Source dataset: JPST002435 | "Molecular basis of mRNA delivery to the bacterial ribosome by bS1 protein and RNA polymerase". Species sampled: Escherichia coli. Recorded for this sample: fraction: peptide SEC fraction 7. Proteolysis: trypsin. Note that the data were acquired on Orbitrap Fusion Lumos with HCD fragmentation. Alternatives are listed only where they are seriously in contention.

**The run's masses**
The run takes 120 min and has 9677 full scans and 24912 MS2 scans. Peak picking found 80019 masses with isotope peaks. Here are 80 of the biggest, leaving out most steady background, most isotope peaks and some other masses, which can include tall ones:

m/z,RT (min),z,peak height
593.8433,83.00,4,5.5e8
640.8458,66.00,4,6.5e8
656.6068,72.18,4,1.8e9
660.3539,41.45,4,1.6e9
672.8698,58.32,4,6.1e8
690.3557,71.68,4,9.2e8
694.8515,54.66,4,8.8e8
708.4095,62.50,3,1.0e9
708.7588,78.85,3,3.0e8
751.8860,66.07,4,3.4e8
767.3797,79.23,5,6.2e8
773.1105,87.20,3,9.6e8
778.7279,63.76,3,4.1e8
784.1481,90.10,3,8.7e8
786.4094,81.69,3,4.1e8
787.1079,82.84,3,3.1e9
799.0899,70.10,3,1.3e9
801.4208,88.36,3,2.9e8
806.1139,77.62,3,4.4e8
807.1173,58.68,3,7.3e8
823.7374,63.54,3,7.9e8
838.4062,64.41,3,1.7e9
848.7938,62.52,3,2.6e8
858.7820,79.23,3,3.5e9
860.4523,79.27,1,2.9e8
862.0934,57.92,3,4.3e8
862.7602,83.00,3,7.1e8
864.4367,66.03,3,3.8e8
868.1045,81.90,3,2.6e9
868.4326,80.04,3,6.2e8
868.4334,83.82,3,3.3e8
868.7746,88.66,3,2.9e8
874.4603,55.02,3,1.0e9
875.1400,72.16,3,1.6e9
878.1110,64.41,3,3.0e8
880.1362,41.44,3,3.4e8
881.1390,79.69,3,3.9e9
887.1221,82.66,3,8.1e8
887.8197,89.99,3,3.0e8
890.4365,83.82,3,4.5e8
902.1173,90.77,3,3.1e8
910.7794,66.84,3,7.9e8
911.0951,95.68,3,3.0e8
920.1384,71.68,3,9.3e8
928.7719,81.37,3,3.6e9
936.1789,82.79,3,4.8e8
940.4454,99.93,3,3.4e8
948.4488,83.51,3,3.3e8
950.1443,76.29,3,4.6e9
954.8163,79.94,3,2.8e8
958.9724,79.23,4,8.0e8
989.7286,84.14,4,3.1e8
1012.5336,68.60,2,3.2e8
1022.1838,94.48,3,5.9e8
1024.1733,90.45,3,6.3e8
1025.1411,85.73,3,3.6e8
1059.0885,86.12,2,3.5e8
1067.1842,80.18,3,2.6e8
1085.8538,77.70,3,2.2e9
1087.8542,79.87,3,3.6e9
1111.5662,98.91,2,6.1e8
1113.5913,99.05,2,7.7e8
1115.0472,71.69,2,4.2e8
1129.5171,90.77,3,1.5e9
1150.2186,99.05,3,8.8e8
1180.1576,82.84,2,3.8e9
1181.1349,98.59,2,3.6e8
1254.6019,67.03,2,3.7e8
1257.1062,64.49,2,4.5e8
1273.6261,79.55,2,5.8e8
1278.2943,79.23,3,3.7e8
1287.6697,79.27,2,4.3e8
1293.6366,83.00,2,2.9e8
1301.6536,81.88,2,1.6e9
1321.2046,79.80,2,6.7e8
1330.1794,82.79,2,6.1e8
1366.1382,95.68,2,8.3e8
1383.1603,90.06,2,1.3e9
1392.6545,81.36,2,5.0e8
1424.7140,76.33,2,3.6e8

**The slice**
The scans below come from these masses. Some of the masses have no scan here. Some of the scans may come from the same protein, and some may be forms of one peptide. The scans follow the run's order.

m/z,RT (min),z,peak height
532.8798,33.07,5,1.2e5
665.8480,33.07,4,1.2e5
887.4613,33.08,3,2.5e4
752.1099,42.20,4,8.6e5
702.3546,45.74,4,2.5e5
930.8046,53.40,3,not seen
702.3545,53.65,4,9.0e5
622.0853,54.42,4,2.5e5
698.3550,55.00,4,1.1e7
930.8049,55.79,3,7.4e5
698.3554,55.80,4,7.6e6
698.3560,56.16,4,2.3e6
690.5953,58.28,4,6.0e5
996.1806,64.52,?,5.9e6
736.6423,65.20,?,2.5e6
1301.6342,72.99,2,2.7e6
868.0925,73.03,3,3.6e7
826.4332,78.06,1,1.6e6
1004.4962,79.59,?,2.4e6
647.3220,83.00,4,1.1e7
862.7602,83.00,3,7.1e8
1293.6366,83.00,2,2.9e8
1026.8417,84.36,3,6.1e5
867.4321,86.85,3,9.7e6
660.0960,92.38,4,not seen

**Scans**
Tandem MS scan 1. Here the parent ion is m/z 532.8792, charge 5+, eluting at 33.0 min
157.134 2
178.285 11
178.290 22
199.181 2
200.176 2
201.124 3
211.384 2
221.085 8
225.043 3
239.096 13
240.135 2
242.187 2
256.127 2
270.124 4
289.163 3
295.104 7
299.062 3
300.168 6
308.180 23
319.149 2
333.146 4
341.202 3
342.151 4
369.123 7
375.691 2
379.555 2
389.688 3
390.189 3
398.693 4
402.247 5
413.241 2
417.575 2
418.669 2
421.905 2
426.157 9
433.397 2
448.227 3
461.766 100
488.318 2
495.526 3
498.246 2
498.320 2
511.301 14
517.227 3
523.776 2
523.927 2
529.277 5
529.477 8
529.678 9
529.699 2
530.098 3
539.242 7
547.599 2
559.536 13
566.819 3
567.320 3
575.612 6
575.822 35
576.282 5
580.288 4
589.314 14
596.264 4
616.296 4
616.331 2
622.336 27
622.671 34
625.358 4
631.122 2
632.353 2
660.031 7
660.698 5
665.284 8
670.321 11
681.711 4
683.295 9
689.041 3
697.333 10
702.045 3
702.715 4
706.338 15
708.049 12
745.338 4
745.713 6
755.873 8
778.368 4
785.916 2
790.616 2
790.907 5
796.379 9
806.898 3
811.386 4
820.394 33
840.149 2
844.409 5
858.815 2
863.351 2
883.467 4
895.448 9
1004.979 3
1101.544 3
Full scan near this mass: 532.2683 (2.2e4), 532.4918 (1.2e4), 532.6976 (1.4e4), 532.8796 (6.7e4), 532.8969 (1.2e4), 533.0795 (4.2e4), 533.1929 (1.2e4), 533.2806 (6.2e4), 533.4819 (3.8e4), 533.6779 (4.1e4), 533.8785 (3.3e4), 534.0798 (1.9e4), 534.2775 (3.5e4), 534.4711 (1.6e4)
Peak annotations: 413.241: y8^2 | 461.766: y9^2 +P | 308.180: y9^3 | 511.301: y10^2 +V | 341.202: y10^3 | 575.822: y11^2 +E | 625.358: y12^2 +V | 790.907: y15^2 +DES | 883.467: y17^2 +GK | 589.314: y17^3 | 622.336: y18^3 +V | 660.031: y19^3 +I | 689.041: y20^3 +S | 708.049: y21^3 +G | 426.157: b4 | 539.242: b5 +L | 270.124: b5^2 | 596.264: b6 +G | 683.295: b7 +S | 342.151: b7^2 | 796.379: b8 +I | 398.693: b8^2 | 895.448: b9 +V | 448.227: b9^2 | 706.338: b14^2 | 755.873: b15^2 +V | 820.394: b16^2 +E | 580.288: b17^3 +V | 566.819: y11-H2O^2 | 665.284: b7-H2O | 333.146: b7-H2O^2 | 778.368: b8-H2O | 389.688: b8-H2O^2 | 697.333: b14-H2O^2 | 811.386: b16-H2O^2 | 529.277: parent-H2O^5 | 529.477: parent-NH3^5 | 201.124: int. SI | 529.678: parent-NH3^5+i | 567.320: y11-H2O^2+i | 622.671: y18^3+i
Likeliest peptide: HGC[+57.0215]ALGSIVGKDESVEVPSVGGRPPR (prob. 0.90)

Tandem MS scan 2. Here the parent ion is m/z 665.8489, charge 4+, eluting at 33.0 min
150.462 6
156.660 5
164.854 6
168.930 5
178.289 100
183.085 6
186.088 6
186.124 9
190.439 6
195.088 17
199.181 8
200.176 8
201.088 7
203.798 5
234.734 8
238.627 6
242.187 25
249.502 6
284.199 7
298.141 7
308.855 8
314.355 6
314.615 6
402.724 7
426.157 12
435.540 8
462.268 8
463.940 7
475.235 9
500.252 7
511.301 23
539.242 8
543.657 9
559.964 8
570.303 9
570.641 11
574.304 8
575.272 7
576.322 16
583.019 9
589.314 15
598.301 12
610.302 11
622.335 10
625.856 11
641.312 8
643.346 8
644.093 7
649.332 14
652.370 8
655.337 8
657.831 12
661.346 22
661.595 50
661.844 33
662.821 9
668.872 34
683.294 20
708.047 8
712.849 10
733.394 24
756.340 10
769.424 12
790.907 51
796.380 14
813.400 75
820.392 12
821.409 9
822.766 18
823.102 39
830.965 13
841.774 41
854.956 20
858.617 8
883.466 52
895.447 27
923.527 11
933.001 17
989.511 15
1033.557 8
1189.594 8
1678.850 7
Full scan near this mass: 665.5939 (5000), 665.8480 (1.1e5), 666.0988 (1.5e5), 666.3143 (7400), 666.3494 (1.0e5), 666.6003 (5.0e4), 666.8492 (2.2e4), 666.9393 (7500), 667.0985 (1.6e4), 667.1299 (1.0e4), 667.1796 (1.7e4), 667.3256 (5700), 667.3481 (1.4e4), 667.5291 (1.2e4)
Same neutral mass as scan 1, in a different charge state and at about the same time. Shared peaks include scan 1's b9, b16^2, y10^2, y15^2, y17^2, y17^3, y18^3 and y21^3.
Peak annotations: 511.301: y10^2 | 668.872: y13^2 +SVE | 733.394: y14^2 +E | 790.907: y15^2 +D | 854.956: y16^2 +K | 570.303: y16^3 | 883.466: y17^2 +G | 589.314: y17^3 | 933.001: y18^2 +V | 622.335: y18^3 | 708.047: y21^3 +GSI | 769.424: y23^3 +AL | 822.766: y24^3 +C[+57.0215] | 841.774: y25^3 +G | 195.088: b2 +HG | 426.157: b4 +C[+57.0215]A | 539.242: b5 +L | 683.294: b7 +GS | 796.380: b8 +I | 895.447: b9 +V | 598.301: b12^2 +GKD | 662.821: b13^2 +E | 820.392: b16^2 +SVE | 661.346: parent-H2O^4 | 661.595: parent-NH3^4 | 186.124: int. GK | 570.641: y16^3+i | 661.844: parent-NH3^4+i | 823.102: y24^3+i
Likeliest peptide: HGC[+57.0215]ALGSIVGKDESVEVPSVGGRPPR (prob. 0.99)

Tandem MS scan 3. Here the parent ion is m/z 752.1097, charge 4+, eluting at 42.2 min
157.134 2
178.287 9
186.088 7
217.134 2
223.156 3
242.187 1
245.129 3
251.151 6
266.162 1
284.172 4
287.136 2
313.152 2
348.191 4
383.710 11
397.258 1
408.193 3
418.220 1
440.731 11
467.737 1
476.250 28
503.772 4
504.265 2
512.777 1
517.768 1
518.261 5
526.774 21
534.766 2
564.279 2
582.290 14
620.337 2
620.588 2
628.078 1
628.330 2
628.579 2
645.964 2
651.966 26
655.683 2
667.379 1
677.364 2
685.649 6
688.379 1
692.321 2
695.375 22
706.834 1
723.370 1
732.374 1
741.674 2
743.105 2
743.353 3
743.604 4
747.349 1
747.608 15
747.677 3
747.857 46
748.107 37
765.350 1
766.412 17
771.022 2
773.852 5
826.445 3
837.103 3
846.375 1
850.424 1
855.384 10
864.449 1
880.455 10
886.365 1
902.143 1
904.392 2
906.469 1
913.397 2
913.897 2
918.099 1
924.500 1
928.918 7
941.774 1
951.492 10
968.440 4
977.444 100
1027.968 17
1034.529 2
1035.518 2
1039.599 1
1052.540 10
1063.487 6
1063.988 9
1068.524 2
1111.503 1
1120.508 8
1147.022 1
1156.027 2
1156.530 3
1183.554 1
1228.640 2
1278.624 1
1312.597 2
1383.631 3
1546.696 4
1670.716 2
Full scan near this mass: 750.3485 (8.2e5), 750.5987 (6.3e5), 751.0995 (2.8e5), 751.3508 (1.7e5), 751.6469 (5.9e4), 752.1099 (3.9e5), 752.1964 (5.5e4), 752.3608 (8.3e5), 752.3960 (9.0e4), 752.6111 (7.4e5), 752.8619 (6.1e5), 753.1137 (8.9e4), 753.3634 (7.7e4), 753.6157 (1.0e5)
Peak annotations: 284.172: y2 +HK | 397.258: y3 +L | 688.379: y5 +QY | 1068.524: y8 +DHQ | 534.766: y8^2 | 1183.554: y9 +D | 1312.597: y10 +E | 1383.631: y11 +A | 692.321: y11^2 | 1546.696: y12 +Y | 773.852: y12^2 | 855.384: y13^2 +Y | 928.918: y14^2 +F | 977.444: y15^2 +P | 651.966: y15^3 | 1027.968: y16^2 +T | 685.649: y16^3 | 1063.487: y17^2 +A | 1120.508: y18^2 +N | 747.349: y18^3 | 1156.027: y19^2 +A | 771.022: y19^3 | 251.151: b2 +HI | 582.290: b5 +TTE | 695.375: b6 +I | 348.191: b6^2 | 766.412: b7 +A | 383.710: b7^2 | 880.455: b8 +N | 440.731: b8^2 | 951.492: b9 +A | 476.250: b9^2 | 1052.540: b10 +T | 526.774: b10^2 | 266.162: y2-H2O | 846.375: y13-H2O^2 | 968.440: y15-H2O^2 | 1111.503: y18-H2O^2 | 1147.022: y19-H2O^2 | 564.279: b5-H2O | 677.364: b6-H2O | 467.737: b9-NH3^2 | 1034.529: b10-H2O | 1035.518: b10-NH3 | 517.768: b10-H2O^2 | 518.261: b10-NH3^2 | 223.156: a2 | 667.379: a6 | 747.608: parent-H2O^4 | 747.857: parent-NH3^4 | 186.088: int. AN | 217.134: int. PF-CO | 245.129: int. PF | 287.136: int. NAT | 408.193: int. PFY | 747.677: y18^3+i | 748.107: parent-NH3^4+i | 1063.988: y17^2+i | 1156.530: y19^2+i
Likeliest peptide: HITTEIANATPFYYAEDDHQQYLHK (prob. 0.99)

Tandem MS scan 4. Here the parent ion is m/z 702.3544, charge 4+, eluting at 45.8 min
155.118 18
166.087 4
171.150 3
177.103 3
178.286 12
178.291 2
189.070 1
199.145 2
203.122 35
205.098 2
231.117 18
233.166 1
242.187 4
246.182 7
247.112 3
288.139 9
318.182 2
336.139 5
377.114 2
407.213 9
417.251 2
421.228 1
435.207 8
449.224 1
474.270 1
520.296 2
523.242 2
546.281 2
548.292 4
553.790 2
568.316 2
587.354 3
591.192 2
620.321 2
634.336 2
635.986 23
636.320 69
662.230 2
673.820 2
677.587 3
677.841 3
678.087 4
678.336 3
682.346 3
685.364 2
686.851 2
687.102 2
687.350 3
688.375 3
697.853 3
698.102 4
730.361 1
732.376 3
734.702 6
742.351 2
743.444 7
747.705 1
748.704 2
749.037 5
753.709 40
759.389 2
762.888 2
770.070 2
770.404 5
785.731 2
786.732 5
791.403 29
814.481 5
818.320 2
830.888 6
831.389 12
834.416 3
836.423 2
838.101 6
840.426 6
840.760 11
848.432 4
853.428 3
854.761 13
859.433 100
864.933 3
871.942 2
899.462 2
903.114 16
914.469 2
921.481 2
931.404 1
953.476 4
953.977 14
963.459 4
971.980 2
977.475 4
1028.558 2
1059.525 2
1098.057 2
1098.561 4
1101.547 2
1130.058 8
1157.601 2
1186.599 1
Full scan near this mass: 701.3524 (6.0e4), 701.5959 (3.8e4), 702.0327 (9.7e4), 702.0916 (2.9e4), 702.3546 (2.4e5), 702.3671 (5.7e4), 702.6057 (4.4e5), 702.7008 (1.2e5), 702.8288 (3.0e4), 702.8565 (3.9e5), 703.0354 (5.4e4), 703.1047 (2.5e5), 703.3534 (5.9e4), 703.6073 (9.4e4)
Peak annotations: no assignments
Likeliest peptide: unidentified

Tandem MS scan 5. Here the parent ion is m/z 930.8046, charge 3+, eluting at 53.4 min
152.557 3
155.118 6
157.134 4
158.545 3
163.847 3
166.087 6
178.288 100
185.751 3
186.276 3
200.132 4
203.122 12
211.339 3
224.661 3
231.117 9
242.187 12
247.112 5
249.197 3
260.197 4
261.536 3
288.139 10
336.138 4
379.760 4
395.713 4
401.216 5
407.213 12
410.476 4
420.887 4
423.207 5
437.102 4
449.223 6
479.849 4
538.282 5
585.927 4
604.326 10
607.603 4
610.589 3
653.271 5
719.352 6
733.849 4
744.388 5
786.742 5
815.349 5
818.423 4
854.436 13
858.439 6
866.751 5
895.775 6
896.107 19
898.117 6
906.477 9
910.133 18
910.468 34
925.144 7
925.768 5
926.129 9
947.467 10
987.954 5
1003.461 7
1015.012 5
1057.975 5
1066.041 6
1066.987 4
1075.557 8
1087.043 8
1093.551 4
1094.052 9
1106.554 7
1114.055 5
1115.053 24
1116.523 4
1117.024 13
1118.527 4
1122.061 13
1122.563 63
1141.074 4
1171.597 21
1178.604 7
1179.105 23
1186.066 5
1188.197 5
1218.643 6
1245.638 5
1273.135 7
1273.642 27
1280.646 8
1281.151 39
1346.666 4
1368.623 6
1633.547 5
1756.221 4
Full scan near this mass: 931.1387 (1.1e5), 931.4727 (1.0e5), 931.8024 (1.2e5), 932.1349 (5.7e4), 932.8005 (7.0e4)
Peak annotations: no assignments
Likeliest peptide: none found

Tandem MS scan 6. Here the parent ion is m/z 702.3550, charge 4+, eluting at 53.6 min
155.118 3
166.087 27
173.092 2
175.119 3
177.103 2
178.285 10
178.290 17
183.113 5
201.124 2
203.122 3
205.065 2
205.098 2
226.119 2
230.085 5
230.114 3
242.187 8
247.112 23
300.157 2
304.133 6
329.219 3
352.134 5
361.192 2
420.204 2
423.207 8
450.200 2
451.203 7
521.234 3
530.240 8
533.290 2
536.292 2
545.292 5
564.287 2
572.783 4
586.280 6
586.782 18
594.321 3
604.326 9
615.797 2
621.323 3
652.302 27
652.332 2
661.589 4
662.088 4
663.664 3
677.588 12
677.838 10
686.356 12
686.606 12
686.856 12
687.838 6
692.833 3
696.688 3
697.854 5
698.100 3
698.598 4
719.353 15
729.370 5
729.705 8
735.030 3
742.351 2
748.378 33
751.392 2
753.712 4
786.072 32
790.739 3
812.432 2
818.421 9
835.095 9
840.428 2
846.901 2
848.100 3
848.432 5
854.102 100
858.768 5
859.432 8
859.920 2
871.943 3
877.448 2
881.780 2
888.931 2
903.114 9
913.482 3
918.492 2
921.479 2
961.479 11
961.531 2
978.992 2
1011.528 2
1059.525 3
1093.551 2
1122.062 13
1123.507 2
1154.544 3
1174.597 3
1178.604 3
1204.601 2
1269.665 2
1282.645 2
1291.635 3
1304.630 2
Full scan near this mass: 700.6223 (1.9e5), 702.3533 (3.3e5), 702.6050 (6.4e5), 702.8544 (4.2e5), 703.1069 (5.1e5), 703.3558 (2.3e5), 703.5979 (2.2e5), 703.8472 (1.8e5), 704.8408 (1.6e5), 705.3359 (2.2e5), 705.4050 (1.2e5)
Peak annotations: 175.119: y1 +R | 420.204: y3 +MN | 533.290: y4 +I | 604.326: y5 +A | 719.353: y6 +D | 818.421: y7 +V | 961.479: y8 +E[+14.0157] | 545.292: y9^2 +K | 1204.601: y10 +D | 1291.635: y11 +S | 751.392: y13^2 +PI | 913.482: y16^2 +RPA | 1093.551: y20^2 | 729.370: y20^3 | 1122.062: y21^2 +G | 748.378: y21^3 | 1178.604: y22^2 +I | 786.072: y22^3 | 835.095: y23^3 +F | 854.102: y24^3 +G | 903.114: y25^3 +M[+15.9949] | 677.588: y25^4 | 247.112: b2 +VM[+15.9949] | 304.133: b3 +G | 451.203: b4 +F | 564.287: b5 +I | 663.664: b19^3 | 696.688: b20^3 +V | 735.030: b21^3 +D | 536.292: y9-H2O^2 | 183.113: b2-CH4SO | 692.833: b14-H2O^2 | 423.207: a4 | 686.356: parent-CH4SO^4 | 697.854: parent-H2O^4 | 698.100: parent-NH3^4 | 177.103: int. GF-CO | 201.124: int. IS | 205.065: int. M[+15.9949]G | 205.098: int. GF | 300.157: int. DAI | 352.134: int. M[+15.9949]GF | 677.838: y25^4+i | 686.606: parent-CH4SO^4+i | 686.856: parent-CH4SO^4+2i | 729.705: y20^3+i
Likeliest peptide: VM[+15.9949]GFIGGTSDRPAPISDKE[+14.0157]VDAIMNR (prob. 0.90)

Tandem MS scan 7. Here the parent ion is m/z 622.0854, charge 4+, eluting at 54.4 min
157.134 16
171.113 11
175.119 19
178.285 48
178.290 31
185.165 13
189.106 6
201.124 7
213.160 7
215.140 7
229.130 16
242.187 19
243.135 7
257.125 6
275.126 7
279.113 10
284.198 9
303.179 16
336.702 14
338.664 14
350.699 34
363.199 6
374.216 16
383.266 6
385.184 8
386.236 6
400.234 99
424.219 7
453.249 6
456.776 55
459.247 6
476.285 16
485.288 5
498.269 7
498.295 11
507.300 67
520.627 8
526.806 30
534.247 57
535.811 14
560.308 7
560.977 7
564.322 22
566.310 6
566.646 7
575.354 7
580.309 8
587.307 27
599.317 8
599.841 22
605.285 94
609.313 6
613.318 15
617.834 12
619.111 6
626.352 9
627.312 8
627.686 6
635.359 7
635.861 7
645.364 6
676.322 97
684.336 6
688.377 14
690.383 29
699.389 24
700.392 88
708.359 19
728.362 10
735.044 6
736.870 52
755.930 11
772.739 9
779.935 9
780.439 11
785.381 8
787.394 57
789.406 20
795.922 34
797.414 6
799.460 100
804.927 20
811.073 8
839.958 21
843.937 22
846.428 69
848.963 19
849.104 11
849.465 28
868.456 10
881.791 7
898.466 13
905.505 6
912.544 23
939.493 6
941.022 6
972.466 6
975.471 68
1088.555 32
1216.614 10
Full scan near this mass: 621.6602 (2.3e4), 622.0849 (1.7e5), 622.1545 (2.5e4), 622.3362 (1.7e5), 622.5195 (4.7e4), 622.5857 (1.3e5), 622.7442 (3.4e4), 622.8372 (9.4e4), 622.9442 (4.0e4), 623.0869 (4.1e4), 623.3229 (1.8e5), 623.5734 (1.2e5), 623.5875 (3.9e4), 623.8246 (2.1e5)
Peak annotations: 175.119: y1 +R | 303.179: y2 +Q | 374.216: y3 +A | 534.247: y4 +C[+57.0215] | 605.285: y5 +A | 676.322: y6 +A | 338.664: y6^2 | 789.406: y7 +L | 846.428: y8 +G | 975.471: y9 +E | 1088.555: y10 +I | 1216.614: y11 +Q | 708.359: y14^2 +GAA | 736.870: y15^2 +G | 787.394: y16^2 +T | 843.937: y17^2 +L | 275.126: b2 +HH | 459.247: b4 +LA | 587.307: b6 +AG | 700.392: b7 +I | 350.699: b7^2 | 799.460: b8 +V | 400.234: b8^2 | 912.544: b9 +L | 456.776: b9^2 | 507.300: b10^2 +T | 535.811: b11^2 +G | 564.322: b12^2 +G | 599.841: b13^2 +A | 635.359: b14^2 +A | 699.389: b15^2 +Q | 755.930: b16^2 +I | 848.963: b18^2 +EG | 566.310: b18^3 | 905.505: b19^2 +L | 941.022: b20^2 +A | 627.686: b20^3 | 728.362: y15-NH3^2 | 498.295: b10-H2O^2 | 526.806: b11-H2O^2 | 626.352: b14-H2O^2 | 690.383: b15-H2O^2 | 839.958: b18-H2O^2 | 617.834: parent-NH3^4 | 171.113: int. GI | 185.165: int. IV-CO | 213.160: int. IV | 215.140: int. LT | 243.135: int. IE | 257.125: int. GGAA | 383.266: int. GIVL | 566.646: b18^3+i | 635.861: b14^2+i | 849.465: b18^2+i
Likeliest peptide: HHLAAGIVLTGGAAQIEGLAAC[+57.0215]AQR (prob. 0.99)

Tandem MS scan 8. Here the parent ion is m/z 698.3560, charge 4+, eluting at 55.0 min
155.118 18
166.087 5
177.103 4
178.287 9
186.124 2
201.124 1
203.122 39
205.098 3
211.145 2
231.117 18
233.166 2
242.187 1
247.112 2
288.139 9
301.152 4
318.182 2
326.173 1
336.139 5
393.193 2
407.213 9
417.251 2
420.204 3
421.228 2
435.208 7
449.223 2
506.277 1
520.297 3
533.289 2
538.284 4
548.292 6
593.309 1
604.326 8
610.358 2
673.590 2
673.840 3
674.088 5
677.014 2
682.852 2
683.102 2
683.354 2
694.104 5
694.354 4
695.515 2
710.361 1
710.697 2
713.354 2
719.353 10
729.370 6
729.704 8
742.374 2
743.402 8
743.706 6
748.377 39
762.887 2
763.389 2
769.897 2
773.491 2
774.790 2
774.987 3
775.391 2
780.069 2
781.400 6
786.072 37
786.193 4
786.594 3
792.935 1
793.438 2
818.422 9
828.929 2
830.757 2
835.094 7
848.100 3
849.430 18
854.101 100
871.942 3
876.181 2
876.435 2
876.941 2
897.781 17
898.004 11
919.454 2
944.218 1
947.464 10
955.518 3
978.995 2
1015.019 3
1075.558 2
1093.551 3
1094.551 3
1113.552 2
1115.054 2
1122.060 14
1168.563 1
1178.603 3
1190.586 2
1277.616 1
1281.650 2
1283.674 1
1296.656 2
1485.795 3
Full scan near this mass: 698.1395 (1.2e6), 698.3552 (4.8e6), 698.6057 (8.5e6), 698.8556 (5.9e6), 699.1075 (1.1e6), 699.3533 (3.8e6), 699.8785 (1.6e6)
Peak annotations: no assignments
Likeliest peptide: unknown

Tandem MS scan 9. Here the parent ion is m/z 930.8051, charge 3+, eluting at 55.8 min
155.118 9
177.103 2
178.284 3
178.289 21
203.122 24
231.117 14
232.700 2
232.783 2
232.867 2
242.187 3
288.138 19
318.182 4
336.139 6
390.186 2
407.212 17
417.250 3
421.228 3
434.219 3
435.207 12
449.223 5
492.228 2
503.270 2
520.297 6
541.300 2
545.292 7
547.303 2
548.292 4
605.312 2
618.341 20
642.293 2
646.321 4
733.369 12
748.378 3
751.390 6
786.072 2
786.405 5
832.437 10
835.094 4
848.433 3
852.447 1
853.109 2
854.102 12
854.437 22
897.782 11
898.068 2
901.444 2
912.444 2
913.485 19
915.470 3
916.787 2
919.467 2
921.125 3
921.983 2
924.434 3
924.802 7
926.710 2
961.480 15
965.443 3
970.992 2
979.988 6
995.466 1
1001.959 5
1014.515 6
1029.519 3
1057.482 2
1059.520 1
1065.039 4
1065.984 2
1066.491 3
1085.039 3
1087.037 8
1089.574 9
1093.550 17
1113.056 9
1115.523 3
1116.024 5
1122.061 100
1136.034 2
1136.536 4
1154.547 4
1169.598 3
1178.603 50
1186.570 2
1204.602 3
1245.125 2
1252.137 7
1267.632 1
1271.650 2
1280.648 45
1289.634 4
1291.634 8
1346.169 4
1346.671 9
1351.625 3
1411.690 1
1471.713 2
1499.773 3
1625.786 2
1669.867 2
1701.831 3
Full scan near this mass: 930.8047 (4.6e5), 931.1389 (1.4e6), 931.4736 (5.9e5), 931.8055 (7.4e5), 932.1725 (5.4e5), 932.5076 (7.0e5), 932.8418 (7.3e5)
Against scan 6, this peptide measures about 16.00 Da lighter. The peaks in common include that scan's y11, y13^2, y16^2, y20^2, y21^2, y22^2, y23^3 and y24^3. Moved by the same mass, divided by the ion's charge: scan 6's b2 to 231.117, b3 to 288.138, b4 to 435.207, b5 to 548.292, y25^3 to 897.782.
Peak annotations: 434.219: y3 +MNR[+14.0157] | 547.303: y4 +I | 618.341: y5 +A | 733.369: y6 +D | 832.437: y7 +V | 961.480: y8 +E | 1089.574: y9 +K | 545.292: y9^2 | 1204.602: y10 +D | 1291.634: y11 +S | 646.321: y11^2 | 751.390: y13^2 +PI | 1669.867: y15 +PA | 913.485: y16^2 +R | 970.992: y17^2 +D | 1014.515: y18^2 +S | 1065.039: y19^2 +T | 1093.550: y20^2 +G | 1122.061: y21^2 +G | 1178.603: y22^2 +I | 1252.137: y23^2 +F | 835.094: y23^3 | 1280.648: y24^2 +G | 854.102: y24^3 | 1346.169: y25^2 +M | 897.782: y25^3 | 231.117: b2 +VM | 288.138: b3 +G | 435.207: b4 +F | 548.292: b5 +I | 605.312: b6 +G | 965.443: b10 | 1289.634: b13 +RPA | 1499.773: b15 +PI | 1701.831: b17 +SD | 915.470: b18^2 +K | 979.988: b19^2 +E | 1029.519: b20^2 +V | 1087.037: b21^2 +D | 1085.039: y20-NH3^2 | 1113.056: y21-H2O^2 | 1169.598: y22-H2O^2 | 1271.650: y24-H2O^2 | 203.122: a2 | 407.212: a4 | 520.297: a5 | 924.802: parent-H2O^3 | 318.182: int. GFI | 336.139: int. MGF | 449.223: int. MGFI | 541.300: int. PISDK | 854.437: y24^3+i | 1346.671: y25^2+i
Likeliest peptide: VMGFIGGTSDRPAPISDKEVDAIMNR[+14.0157] (prob. 0.85); none of these (prob. 0.15)

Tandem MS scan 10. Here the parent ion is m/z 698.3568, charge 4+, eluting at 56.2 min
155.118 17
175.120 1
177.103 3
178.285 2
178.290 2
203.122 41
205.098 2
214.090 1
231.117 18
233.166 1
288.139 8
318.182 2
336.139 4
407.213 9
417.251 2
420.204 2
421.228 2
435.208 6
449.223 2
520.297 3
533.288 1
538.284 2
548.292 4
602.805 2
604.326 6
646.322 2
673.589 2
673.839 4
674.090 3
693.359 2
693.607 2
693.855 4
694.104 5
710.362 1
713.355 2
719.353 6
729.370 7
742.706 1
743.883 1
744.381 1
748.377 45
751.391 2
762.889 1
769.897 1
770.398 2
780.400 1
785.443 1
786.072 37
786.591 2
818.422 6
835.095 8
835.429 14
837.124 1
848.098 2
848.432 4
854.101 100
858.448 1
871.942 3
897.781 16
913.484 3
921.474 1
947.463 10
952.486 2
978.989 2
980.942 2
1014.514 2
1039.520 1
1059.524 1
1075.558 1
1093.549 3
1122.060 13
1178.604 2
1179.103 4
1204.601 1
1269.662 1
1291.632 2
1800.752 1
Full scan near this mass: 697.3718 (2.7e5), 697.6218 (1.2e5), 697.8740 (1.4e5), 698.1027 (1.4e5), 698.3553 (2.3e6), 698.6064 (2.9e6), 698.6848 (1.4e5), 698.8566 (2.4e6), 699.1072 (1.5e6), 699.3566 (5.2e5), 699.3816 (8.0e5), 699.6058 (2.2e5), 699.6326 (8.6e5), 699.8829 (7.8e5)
Peak annotations: no assignments
Likeliest peptide: none found

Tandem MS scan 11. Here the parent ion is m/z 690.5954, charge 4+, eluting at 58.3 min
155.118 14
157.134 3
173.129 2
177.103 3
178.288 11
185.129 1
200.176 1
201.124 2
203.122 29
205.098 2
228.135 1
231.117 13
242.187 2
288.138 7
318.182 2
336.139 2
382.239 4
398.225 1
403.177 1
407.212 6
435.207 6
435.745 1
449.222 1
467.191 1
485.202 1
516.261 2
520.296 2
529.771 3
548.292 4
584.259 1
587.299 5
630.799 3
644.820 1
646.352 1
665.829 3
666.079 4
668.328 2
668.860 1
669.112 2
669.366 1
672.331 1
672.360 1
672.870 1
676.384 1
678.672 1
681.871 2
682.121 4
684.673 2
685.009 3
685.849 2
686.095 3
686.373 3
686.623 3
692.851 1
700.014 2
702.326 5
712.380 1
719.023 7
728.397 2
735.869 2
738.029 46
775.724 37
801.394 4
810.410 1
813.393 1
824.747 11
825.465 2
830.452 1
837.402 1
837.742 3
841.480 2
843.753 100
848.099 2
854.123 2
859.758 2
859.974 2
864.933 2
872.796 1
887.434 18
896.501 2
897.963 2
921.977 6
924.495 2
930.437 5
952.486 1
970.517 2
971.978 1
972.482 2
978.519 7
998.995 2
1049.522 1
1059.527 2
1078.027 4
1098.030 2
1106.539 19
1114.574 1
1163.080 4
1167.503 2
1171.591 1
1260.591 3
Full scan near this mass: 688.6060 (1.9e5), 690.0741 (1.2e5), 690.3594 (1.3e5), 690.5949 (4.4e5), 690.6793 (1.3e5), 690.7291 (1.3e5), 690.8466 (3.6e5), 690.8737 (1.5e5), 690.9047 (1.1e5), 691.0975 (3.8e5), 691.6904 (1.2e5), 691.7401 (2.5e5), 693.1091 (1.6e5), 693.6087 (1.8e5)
Against scan 9, this peptide measures about 31.04 Da lighter. The peaks in common include that scan's b2, b3, b4 and b5. Shifted by that mass: that scan's y3 to 403.177, y4 to 516.261, y5 to 587.299, y6 to 702.326, y7 to 801.394.
Peak annotations: 403.177: y3 +MN[-17.0265]R | 516.261: y4 +I | 587.299: y5 +A | 702.326: y6 +D | 801.394: y7 +V | 930.437: y8 +E | 529.771: y9^2 +K | 1260.591: y11 +SD | 630.799: y11^2 | 735.869: y13^2 +PI | 897.963: y16^2 +RPA | 998.995: y18^2 +SD | 1049.522: y19^2 +T | 700.014: y19^3 | 1078.027: y20^2 +G | 719.023: y20^3 | 1106.539: y21^2 +G | 738.029: y21^3 | 1163.080: y22^2 +I | 775.724: y22^3 | 824.747: y23^3 +F | 843.753: y24^3 +G | 887.434: y25^3 +M | 665.829: y25^4 | 231.117: b2 +VM | 288.138: b3 +G | 435.207: b4 +F | 548.292: b5 +I | 1098.030: y21-NH3^2 | 203.122: a2 | 407.212: a4 | 520.296: a5 | 686.095: parent-H2O^4 | 157.134: int. AI-CO | 173.129: int. IS-CO | 177.103: int. GF-CO | 185.129: int. AI | 201.124: int. IS | 205.098: int. GF | 228.135: int. IGG | 318.182: int. GFI | 336.139: int. MGF | 449.222: int. MGFI | 666.079: y25^4+i
Likeliest peptide: VMGFIGGTSDRPAPISDKEVDAIMN[-17.0265]R (prob. 0.70); none of these (prob. 0.30)

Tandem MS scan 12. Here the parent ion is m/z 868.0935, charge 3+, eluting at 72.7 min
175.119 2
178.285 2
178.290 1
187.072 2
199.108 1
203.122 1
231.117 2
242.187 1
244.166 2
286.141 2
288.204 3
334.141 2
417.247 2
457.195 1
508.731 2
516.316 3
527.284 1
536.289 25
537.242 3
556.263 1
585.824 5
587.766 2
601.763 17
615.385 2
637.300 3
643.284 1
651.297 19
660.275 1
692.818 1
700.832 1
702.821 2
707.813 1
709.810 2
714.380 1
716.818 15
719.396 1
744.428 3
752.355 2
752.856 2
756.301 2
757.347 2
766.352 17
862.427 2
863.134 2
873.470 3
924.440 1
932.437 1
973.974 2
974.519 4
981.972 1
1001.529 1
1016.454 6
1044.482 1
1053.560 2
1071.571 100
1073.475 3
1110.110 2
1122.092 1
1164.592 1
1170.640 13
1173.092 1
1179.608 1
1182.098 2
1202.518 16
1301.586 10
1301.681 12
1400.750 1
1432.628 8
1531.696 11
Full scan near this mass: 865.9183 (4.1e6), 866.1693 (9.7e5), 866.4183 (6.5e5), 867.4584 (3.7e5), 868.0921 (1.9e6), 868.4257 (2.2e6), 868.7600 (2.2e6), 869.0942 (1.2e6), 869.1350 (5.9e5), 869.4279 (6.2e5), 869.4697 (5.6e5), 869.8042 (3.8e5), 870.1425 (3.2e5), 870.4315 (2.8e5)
Peak annotations: 175.119: y1 +R | 288.204: y2 +I | 417.247: y3 +E | 516.316: y4 +V | 615.385: y5 +V | 744.428: y6 +E | 873.470: y7 +E | 974.519: y8 +T | 1071.571: y9 +P | 536.289: y9^2 | 1170.640: y10 +V | 585.824: y10^2 | 1301.681: y11 +M | 1400.750: y12 +V | 756.301: b6 | 1016.454: b8 +LF | 508.731: b8^2 | 1073.475: b9 +G | 537.242: b9^2 | 1202.518: b10 +E | 601.763: b10^2 | 1301.586: b11 +V | 651.297: b11^2 | 1432.628: b12 +M | 716.818: b12^2 | 1531.696: b13 +V | 766.352: b13^2 | 1053.560: y9-H2O | 527.284: y9-H2O^2 | 707.813: b12-H2O^2 | 757.347: b13-H2O^2 | 187.072: int. GE | 199.108: int. PT | 203.122: int. VM-CO | 231.117: int. VM | 286.141: int. GEV | 334.141: int. FGE | 457.195: int. PTEE | 556.263: int. PTEEV
Likeliest peptide: LHNM[+15.9949]EDLFGEVMVPTEEVVEIR (prob. 0.99)

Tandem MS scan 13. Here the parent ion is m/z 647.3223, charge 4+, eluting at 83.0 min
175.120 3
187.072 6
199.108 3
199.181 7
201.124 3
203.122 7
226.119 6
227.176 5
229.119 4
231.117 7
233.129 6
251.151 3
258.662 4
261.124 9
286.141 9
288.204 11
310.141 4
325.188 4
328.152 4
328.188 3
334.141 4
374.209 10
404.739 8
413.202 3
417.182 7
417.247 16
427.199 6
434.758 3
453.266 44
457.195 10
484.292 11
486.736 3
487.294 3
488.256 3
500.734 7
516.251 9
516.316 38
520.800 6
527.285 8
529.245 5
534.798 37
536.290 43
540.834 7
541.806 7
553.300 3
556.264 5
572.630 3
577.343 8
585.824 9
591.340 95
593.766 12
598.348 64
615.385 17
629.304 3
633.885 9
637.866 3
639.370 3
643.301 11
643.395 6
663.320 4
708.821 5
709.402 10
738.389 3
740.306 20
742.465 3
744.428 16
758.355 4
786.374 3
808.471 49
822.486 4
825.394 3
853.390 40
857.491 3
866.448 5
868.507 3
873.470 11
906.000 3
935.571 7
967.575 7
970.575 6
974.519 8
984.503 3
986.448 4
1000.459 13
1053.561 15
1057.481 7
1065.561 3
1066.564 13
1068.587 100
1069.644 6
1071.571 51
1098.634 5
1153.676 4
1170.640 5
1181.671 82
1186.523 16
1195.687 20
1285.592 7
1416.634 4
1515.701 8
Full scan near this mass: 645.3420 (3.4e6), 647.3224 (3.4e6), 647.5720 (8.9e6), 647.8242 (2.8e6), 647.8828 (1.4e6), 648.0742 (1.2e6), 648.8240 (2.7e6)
Compared with scan 12, this peptide measures about 16.00 Da lighter. Recurring here: that scan's y5, y6, y7, y8, y9, y9^2, y10 and y10^2. Shifted by that mass, divided by the ion's charge: scan 12's b6 to 740.306, b8 to 1000.459, b8^2 to 500.734, b9 to 1057.481, b9^2 to 529.245.
Peak annotations: 175.120: y1 +R | 288.204: y2 +I | 417.247: y3 +E | 516.316: y4 +V | 258.662: y4^2 | 615.385: y5 +V | 744.428: y6 +E | 873.470: y7 +E | 974.519: y8 +T | 1071.571: y9 +P | 536.290: y9^2 | 1170.640: y10 +V | 585.824: y10^2 | 251.151: b2 +LH | 740.306: b6 | 853.390: b7 +L | 427.199: b7^2 | 1000.459: b8 +F | 500.734: b8^2 | 1057.481: b9 +G | 529.245: b9^2 | 1186.523: b10 +E | 593.766: b10^2 | 1285.592: b11 +V | 643.301: b11^2 | 1416.634: b12 +M | 708.821: b12^2 | 1515.701: b13 +V | 758.355: b13^2 | 986.448: b17^2 | 1053.561: y9-H2O | 527.285: y9-H2O^2 | 825.394: a7 | 286.141: int. GEV | 310.141: int. PTE-H2O | 328.152: int. PTE | 328.188: int. EVV | 334.141: int. FGE | 417.182: int. GEVM | 457.195: int. PTEE | 556.264: int. PTEEV
Likeliest peptide: LHNMEDLFGEVMVPTEEVVEIR (prob. 0.99)

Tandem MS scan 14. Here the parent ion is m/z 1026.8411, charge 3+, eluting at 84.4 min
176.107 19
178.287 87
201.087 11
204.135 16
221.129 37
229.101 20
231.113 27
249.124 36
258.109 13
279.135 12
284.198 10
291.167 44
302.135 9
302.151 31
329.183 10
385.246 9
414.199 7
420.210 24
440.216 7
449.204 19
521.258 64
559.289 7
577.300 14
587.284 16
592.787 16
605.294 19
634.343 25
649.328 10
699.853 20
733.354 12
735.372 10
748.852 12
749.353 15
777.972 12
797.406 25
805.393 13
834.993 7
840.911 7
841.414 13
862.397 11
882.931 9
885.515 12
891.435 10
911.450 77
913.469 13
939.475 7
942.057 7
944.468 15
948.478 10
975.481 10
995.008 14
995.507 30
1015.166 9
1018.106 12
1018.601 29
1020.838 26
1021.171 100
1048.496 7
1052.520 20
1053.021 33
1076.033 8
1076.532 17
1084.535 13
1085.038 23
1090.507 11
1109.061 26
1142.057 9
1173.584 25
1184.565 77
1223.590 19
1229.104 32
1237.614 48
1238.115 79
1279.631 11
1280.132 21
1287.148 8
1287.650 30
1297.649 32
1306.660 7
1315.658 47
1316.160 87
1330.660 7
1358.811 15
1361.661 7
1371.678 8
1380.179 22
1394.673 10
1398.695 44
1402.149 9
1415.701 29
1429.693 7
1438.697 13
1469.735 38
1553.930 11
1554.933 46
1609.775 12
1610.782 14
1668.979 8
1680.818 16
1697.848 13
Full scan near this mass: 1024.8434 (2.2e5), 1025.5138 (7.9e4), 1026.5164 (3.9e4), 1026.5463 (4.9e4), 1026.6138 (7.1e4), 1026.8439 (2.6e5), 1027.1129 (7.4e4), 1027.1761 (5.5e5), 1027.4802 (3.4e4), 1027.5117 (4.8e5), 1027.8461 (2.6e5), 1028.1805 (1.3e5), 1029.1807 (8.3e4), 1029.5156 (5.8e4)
Peak annotations: 1237.614: y21^2 | 1229.104: y21-NH3^2 | 913.469: b9-H2O | 1084.535: b11-H2O | 1020.838: parent-NH3^3 | 1021.171: parent-NH3^3+i | 1238.115: y21^2+i
Likeliest peptide: C[+57.0215]GAPAFLITNGQC[+57.0215]IHSMRRFGSAEQLR isolated at M+1 (prob. 0.25); GPQAALAQISDLDAN[+0.9840]SEVVSEAVTAYKAMQ (prob. 0.05); none of these (prob. 0.70)

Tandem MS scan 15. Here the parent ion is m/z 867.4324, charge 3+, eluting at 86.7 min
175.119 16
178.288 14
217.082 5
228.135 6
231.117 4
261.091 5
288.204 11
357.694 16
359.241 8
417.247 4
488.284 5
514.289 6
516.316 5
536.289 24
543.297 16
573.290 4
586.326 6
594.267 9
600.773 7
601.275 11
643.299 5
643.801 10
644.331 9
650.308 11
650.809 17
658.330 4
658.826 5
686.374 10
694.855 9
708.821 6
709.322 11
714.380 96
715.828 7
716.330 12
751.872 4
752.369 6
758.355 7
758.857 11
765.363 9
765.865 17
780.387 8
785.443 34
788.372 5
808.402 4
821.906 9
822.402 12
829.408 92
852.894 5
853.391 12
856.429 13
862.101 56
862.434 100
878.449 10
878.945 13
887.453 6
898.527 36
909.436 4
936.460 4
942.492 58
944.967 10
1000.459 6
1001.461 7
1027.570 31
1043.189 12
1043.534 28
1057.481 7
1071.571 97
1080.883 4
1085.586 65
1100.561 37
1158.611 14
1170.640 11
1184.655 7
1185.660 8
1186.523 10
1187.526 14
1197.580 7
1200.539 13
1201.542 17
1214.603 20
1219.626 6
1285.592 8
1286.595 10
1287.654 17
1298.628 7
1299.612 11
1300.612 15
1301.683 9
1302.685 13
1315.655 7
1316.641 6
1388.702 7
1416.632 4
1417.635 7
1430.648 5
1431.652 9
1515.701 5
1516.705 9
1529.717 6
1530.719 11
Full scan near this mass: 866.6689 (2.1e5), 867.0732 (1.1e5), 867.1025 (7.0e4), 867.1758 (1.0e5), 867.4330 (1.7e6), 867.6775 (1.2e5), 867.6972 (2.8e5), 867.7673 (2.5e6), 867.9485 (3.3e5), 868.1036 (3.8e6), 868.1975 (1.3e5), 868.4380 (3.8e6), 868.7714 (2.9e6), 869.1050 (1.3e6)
Against scan 13, the neutral mass is about 14.02 Da heavier. The peaks in common include scan 13's b9, y1, y2, y3, y4, y9, y9^2 and y10. Moved by the same mass, divided by the ion's charge: that scan's b10 to 1200.539, b10^2 to 600.773, b11 to 1299.612, b11^2 to 650.308, b12 to 1430.648.
Peak annotations: 175.119: y1 +R | 288.204: y2 +I | 417.247: y3 +E | 516.316: y4 +V | 1071.571: y9 | 536.289: y9^2 | 1170.640: y10 +V | 1301.683: y11 +M | 853.391: b7 | 1000.459: b8 +F | 1057.481: b9 +G | 1200.539: b10 +E[+14.0157] | 600.773: b10^2 | 1299.612: b11 +V | 650.308: b11^2 | 1430.648: b12 +M | 715.828: b12^2 | 1529.717: b13 +V | 765.363: b13^2 | 650.809: b11^2+i | 1001.461: b8+i | 1201.542: b10+i | 1300.612: b11+i | 1302.685: y11+i
Likeliest peptide: LHNMEDLFGE[+14.0157]VMVPTEEVVEIR (prob. 0.90)

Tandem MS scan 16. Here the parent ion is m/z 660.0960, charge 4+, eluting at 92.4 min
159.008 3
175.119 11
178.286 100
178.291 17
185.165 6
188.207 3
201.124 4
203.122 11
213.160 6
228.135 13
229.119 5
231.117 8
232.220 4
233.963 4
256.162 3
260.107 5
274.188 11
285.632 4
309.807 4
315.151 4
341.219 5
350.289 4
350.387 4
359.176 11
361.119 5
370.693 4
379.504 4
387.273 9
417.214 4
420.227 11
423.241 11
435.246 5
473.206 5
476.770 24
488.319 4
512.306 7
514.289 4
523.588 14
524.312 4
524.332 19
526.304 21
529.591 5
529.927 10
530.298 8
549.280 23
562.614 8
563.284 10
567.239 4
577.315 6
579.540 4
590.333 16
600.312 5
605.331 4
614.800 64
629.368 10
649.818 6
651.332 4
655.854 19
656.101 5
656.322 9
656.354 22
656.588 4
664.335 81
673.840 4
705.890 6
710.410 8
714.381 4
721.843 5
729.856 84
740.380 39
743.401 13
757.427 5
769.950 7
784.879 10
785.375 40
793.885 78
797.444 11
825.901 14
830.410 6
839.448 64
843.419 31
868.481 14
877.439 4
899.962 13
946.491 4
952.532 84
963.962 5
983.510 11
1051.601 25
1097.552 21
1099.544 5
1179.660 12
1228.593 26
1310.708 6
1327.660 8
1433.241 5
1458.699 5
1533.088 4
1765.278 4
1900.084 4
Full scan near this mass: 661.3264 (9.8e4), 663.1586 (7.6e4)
Peak annotations: 175.119: y1 +R | 274.188: y2 +V | 387.273: y3 +L | 524.332: y4 +H | 710.410: y5 +W | 797.444: y6 +S | 868.481: y7 +A | 983.510: y8 +D | 1097.552: y9 +N | 549.280: y9^2 | 1228.593: y10 +M | 614.800: y10^2 | 1327.660: y11 +V | 664.335: y11^2 | 1458.699: y12 +M | 729.856: y12^2 | 793.885: y13^2 +Q | 529.591: y13^3 | 843.419: y14^2 +V | 562.614: y14^3 | 899.962: y15^2 +L | 600.312: y15^3 | 423.241: b3 +KFF | 577.315: b5 +PG | 740.380: b6 +Y | 370.693: b6^2 | 839.448: b7 +V | 420.227: b7^2 | 952.532: b8 +L | 476.770: b8^2 | 1051.601: b9 +V | 526.304: b9^2 | 1179.660: b10 +Q | 590.333: b10^2 | 1310.708: b11 +M | 655.854: b11^2 | 784.879: y13-H2O^2 | 785.375: y13-NH3^2 | 1099.544: y19-NH3^2 | 185.165: int. VL-CO | 203.122: int. MV-CO | 213.160: int. VL | 228.135: int. VQ | 231.117: int. MV | 260.107: int. QM | 341.219: int. LVQ | 359.176: int. VQM | 361.119: int. MND | 417.214: int. PGYV | 530.298: int. PGYVL | 629.368: int. PGYVLV | 529.927: y13^3+i | 656.354: b11^2+i
Likeliest peptide: KFFPGYVLVQMVMNDASWHLVR (prob. 0.99)

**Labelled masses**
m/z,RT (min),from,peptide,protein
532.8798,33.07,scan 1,HGC[+57.0215]ALGSIVGKDESVEVPSVGGRPPR,ftsA
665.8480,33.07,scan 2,HGC[+57.0215]ALGSIVGKDESVEVPSVGGRPPR,ftsA
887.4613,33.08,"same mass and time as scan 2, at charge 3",HGC[+57.0215]ALGSIVGKDESVEVPSVGGRPPR,ftsA
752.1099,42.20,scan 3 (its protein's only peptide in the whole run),HITTEIANATPFYYAEDDHQQYLHK,msrA (rests on one peptide)
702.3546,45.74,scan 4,not assigned,-
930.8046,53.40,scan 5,not assigned,-
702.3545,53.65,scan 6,VM[+15.9949]GFIGGTSDRPAPISDKE[+14.0157]VDAIMNR,nusG
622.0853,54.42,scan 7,HHLAAGIVLTGGAAQIEGLAAC[+57.0215]AQR,ftsA
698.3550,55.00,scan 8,not assigned,-
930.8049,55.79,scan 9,VMGFIGGTSDRPAPISDKEVDAIMNR[+14.0157],nusG
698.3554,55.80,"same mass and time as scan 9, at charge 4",VMGFIGGTSDRPAPISDKEVDAIMNR[+14.0157],nusG
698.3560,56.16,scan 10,not assigned,-
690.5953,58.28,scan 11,VMGFIGGTSDRPAPISDKEVDAIMN[-17.0265]R (uncertain),"nusG, if the peptide is right"
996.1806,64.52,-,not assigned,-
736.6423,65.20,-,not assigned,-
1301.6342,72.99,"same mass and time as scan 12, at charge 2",LHNM[+15.9949]EDLFGEVMVPTEEVVEIR,nusG
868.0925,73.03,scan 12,LHNM[+15.9949]EDLFGEVMVPTEEVVEIR,nusG
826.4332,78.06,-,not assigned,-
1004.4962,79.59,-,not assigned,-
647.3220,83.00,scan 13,LHNMEDLFGEVMVPTEEVVEIR,nusG
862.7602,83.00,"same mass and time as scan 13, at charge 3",LHNMEDLFGEVMVPTEEVVEIR,nusG
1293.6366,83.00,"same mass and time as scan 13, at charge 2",LHNMEDLFGEVMVPTEEVVEIR,nusG
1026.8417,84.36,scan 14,C[+57.0215]GAPAFLITNGQC[+57.0215]IHSMRRFGSAEQLR isolated at M+1 (only a guess),-
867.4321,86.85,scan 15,LHNMEDLFGE[+14.0157]VMVPTEEVVEIR,nusG
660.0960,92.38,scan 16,KFFPGYVLVQMVMNDASWHLVR,nusG

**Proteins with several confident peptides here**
- Scans 1, 2 and 7: 2 peptides of Cell division protein FtsA (ftsA, P0ABH2). These scans cover residues 261-286 and 326-350 of its 420 residues.
- Scans 6, 9, 12, 13, 15 and 16: 3 peptides of Transcription termination/antitermination protein NusG (nusG, P0AFG1). These scans cover residues 32-53, 63-84 and 89-114 of its 181 residues. Scan 11 may belong here too.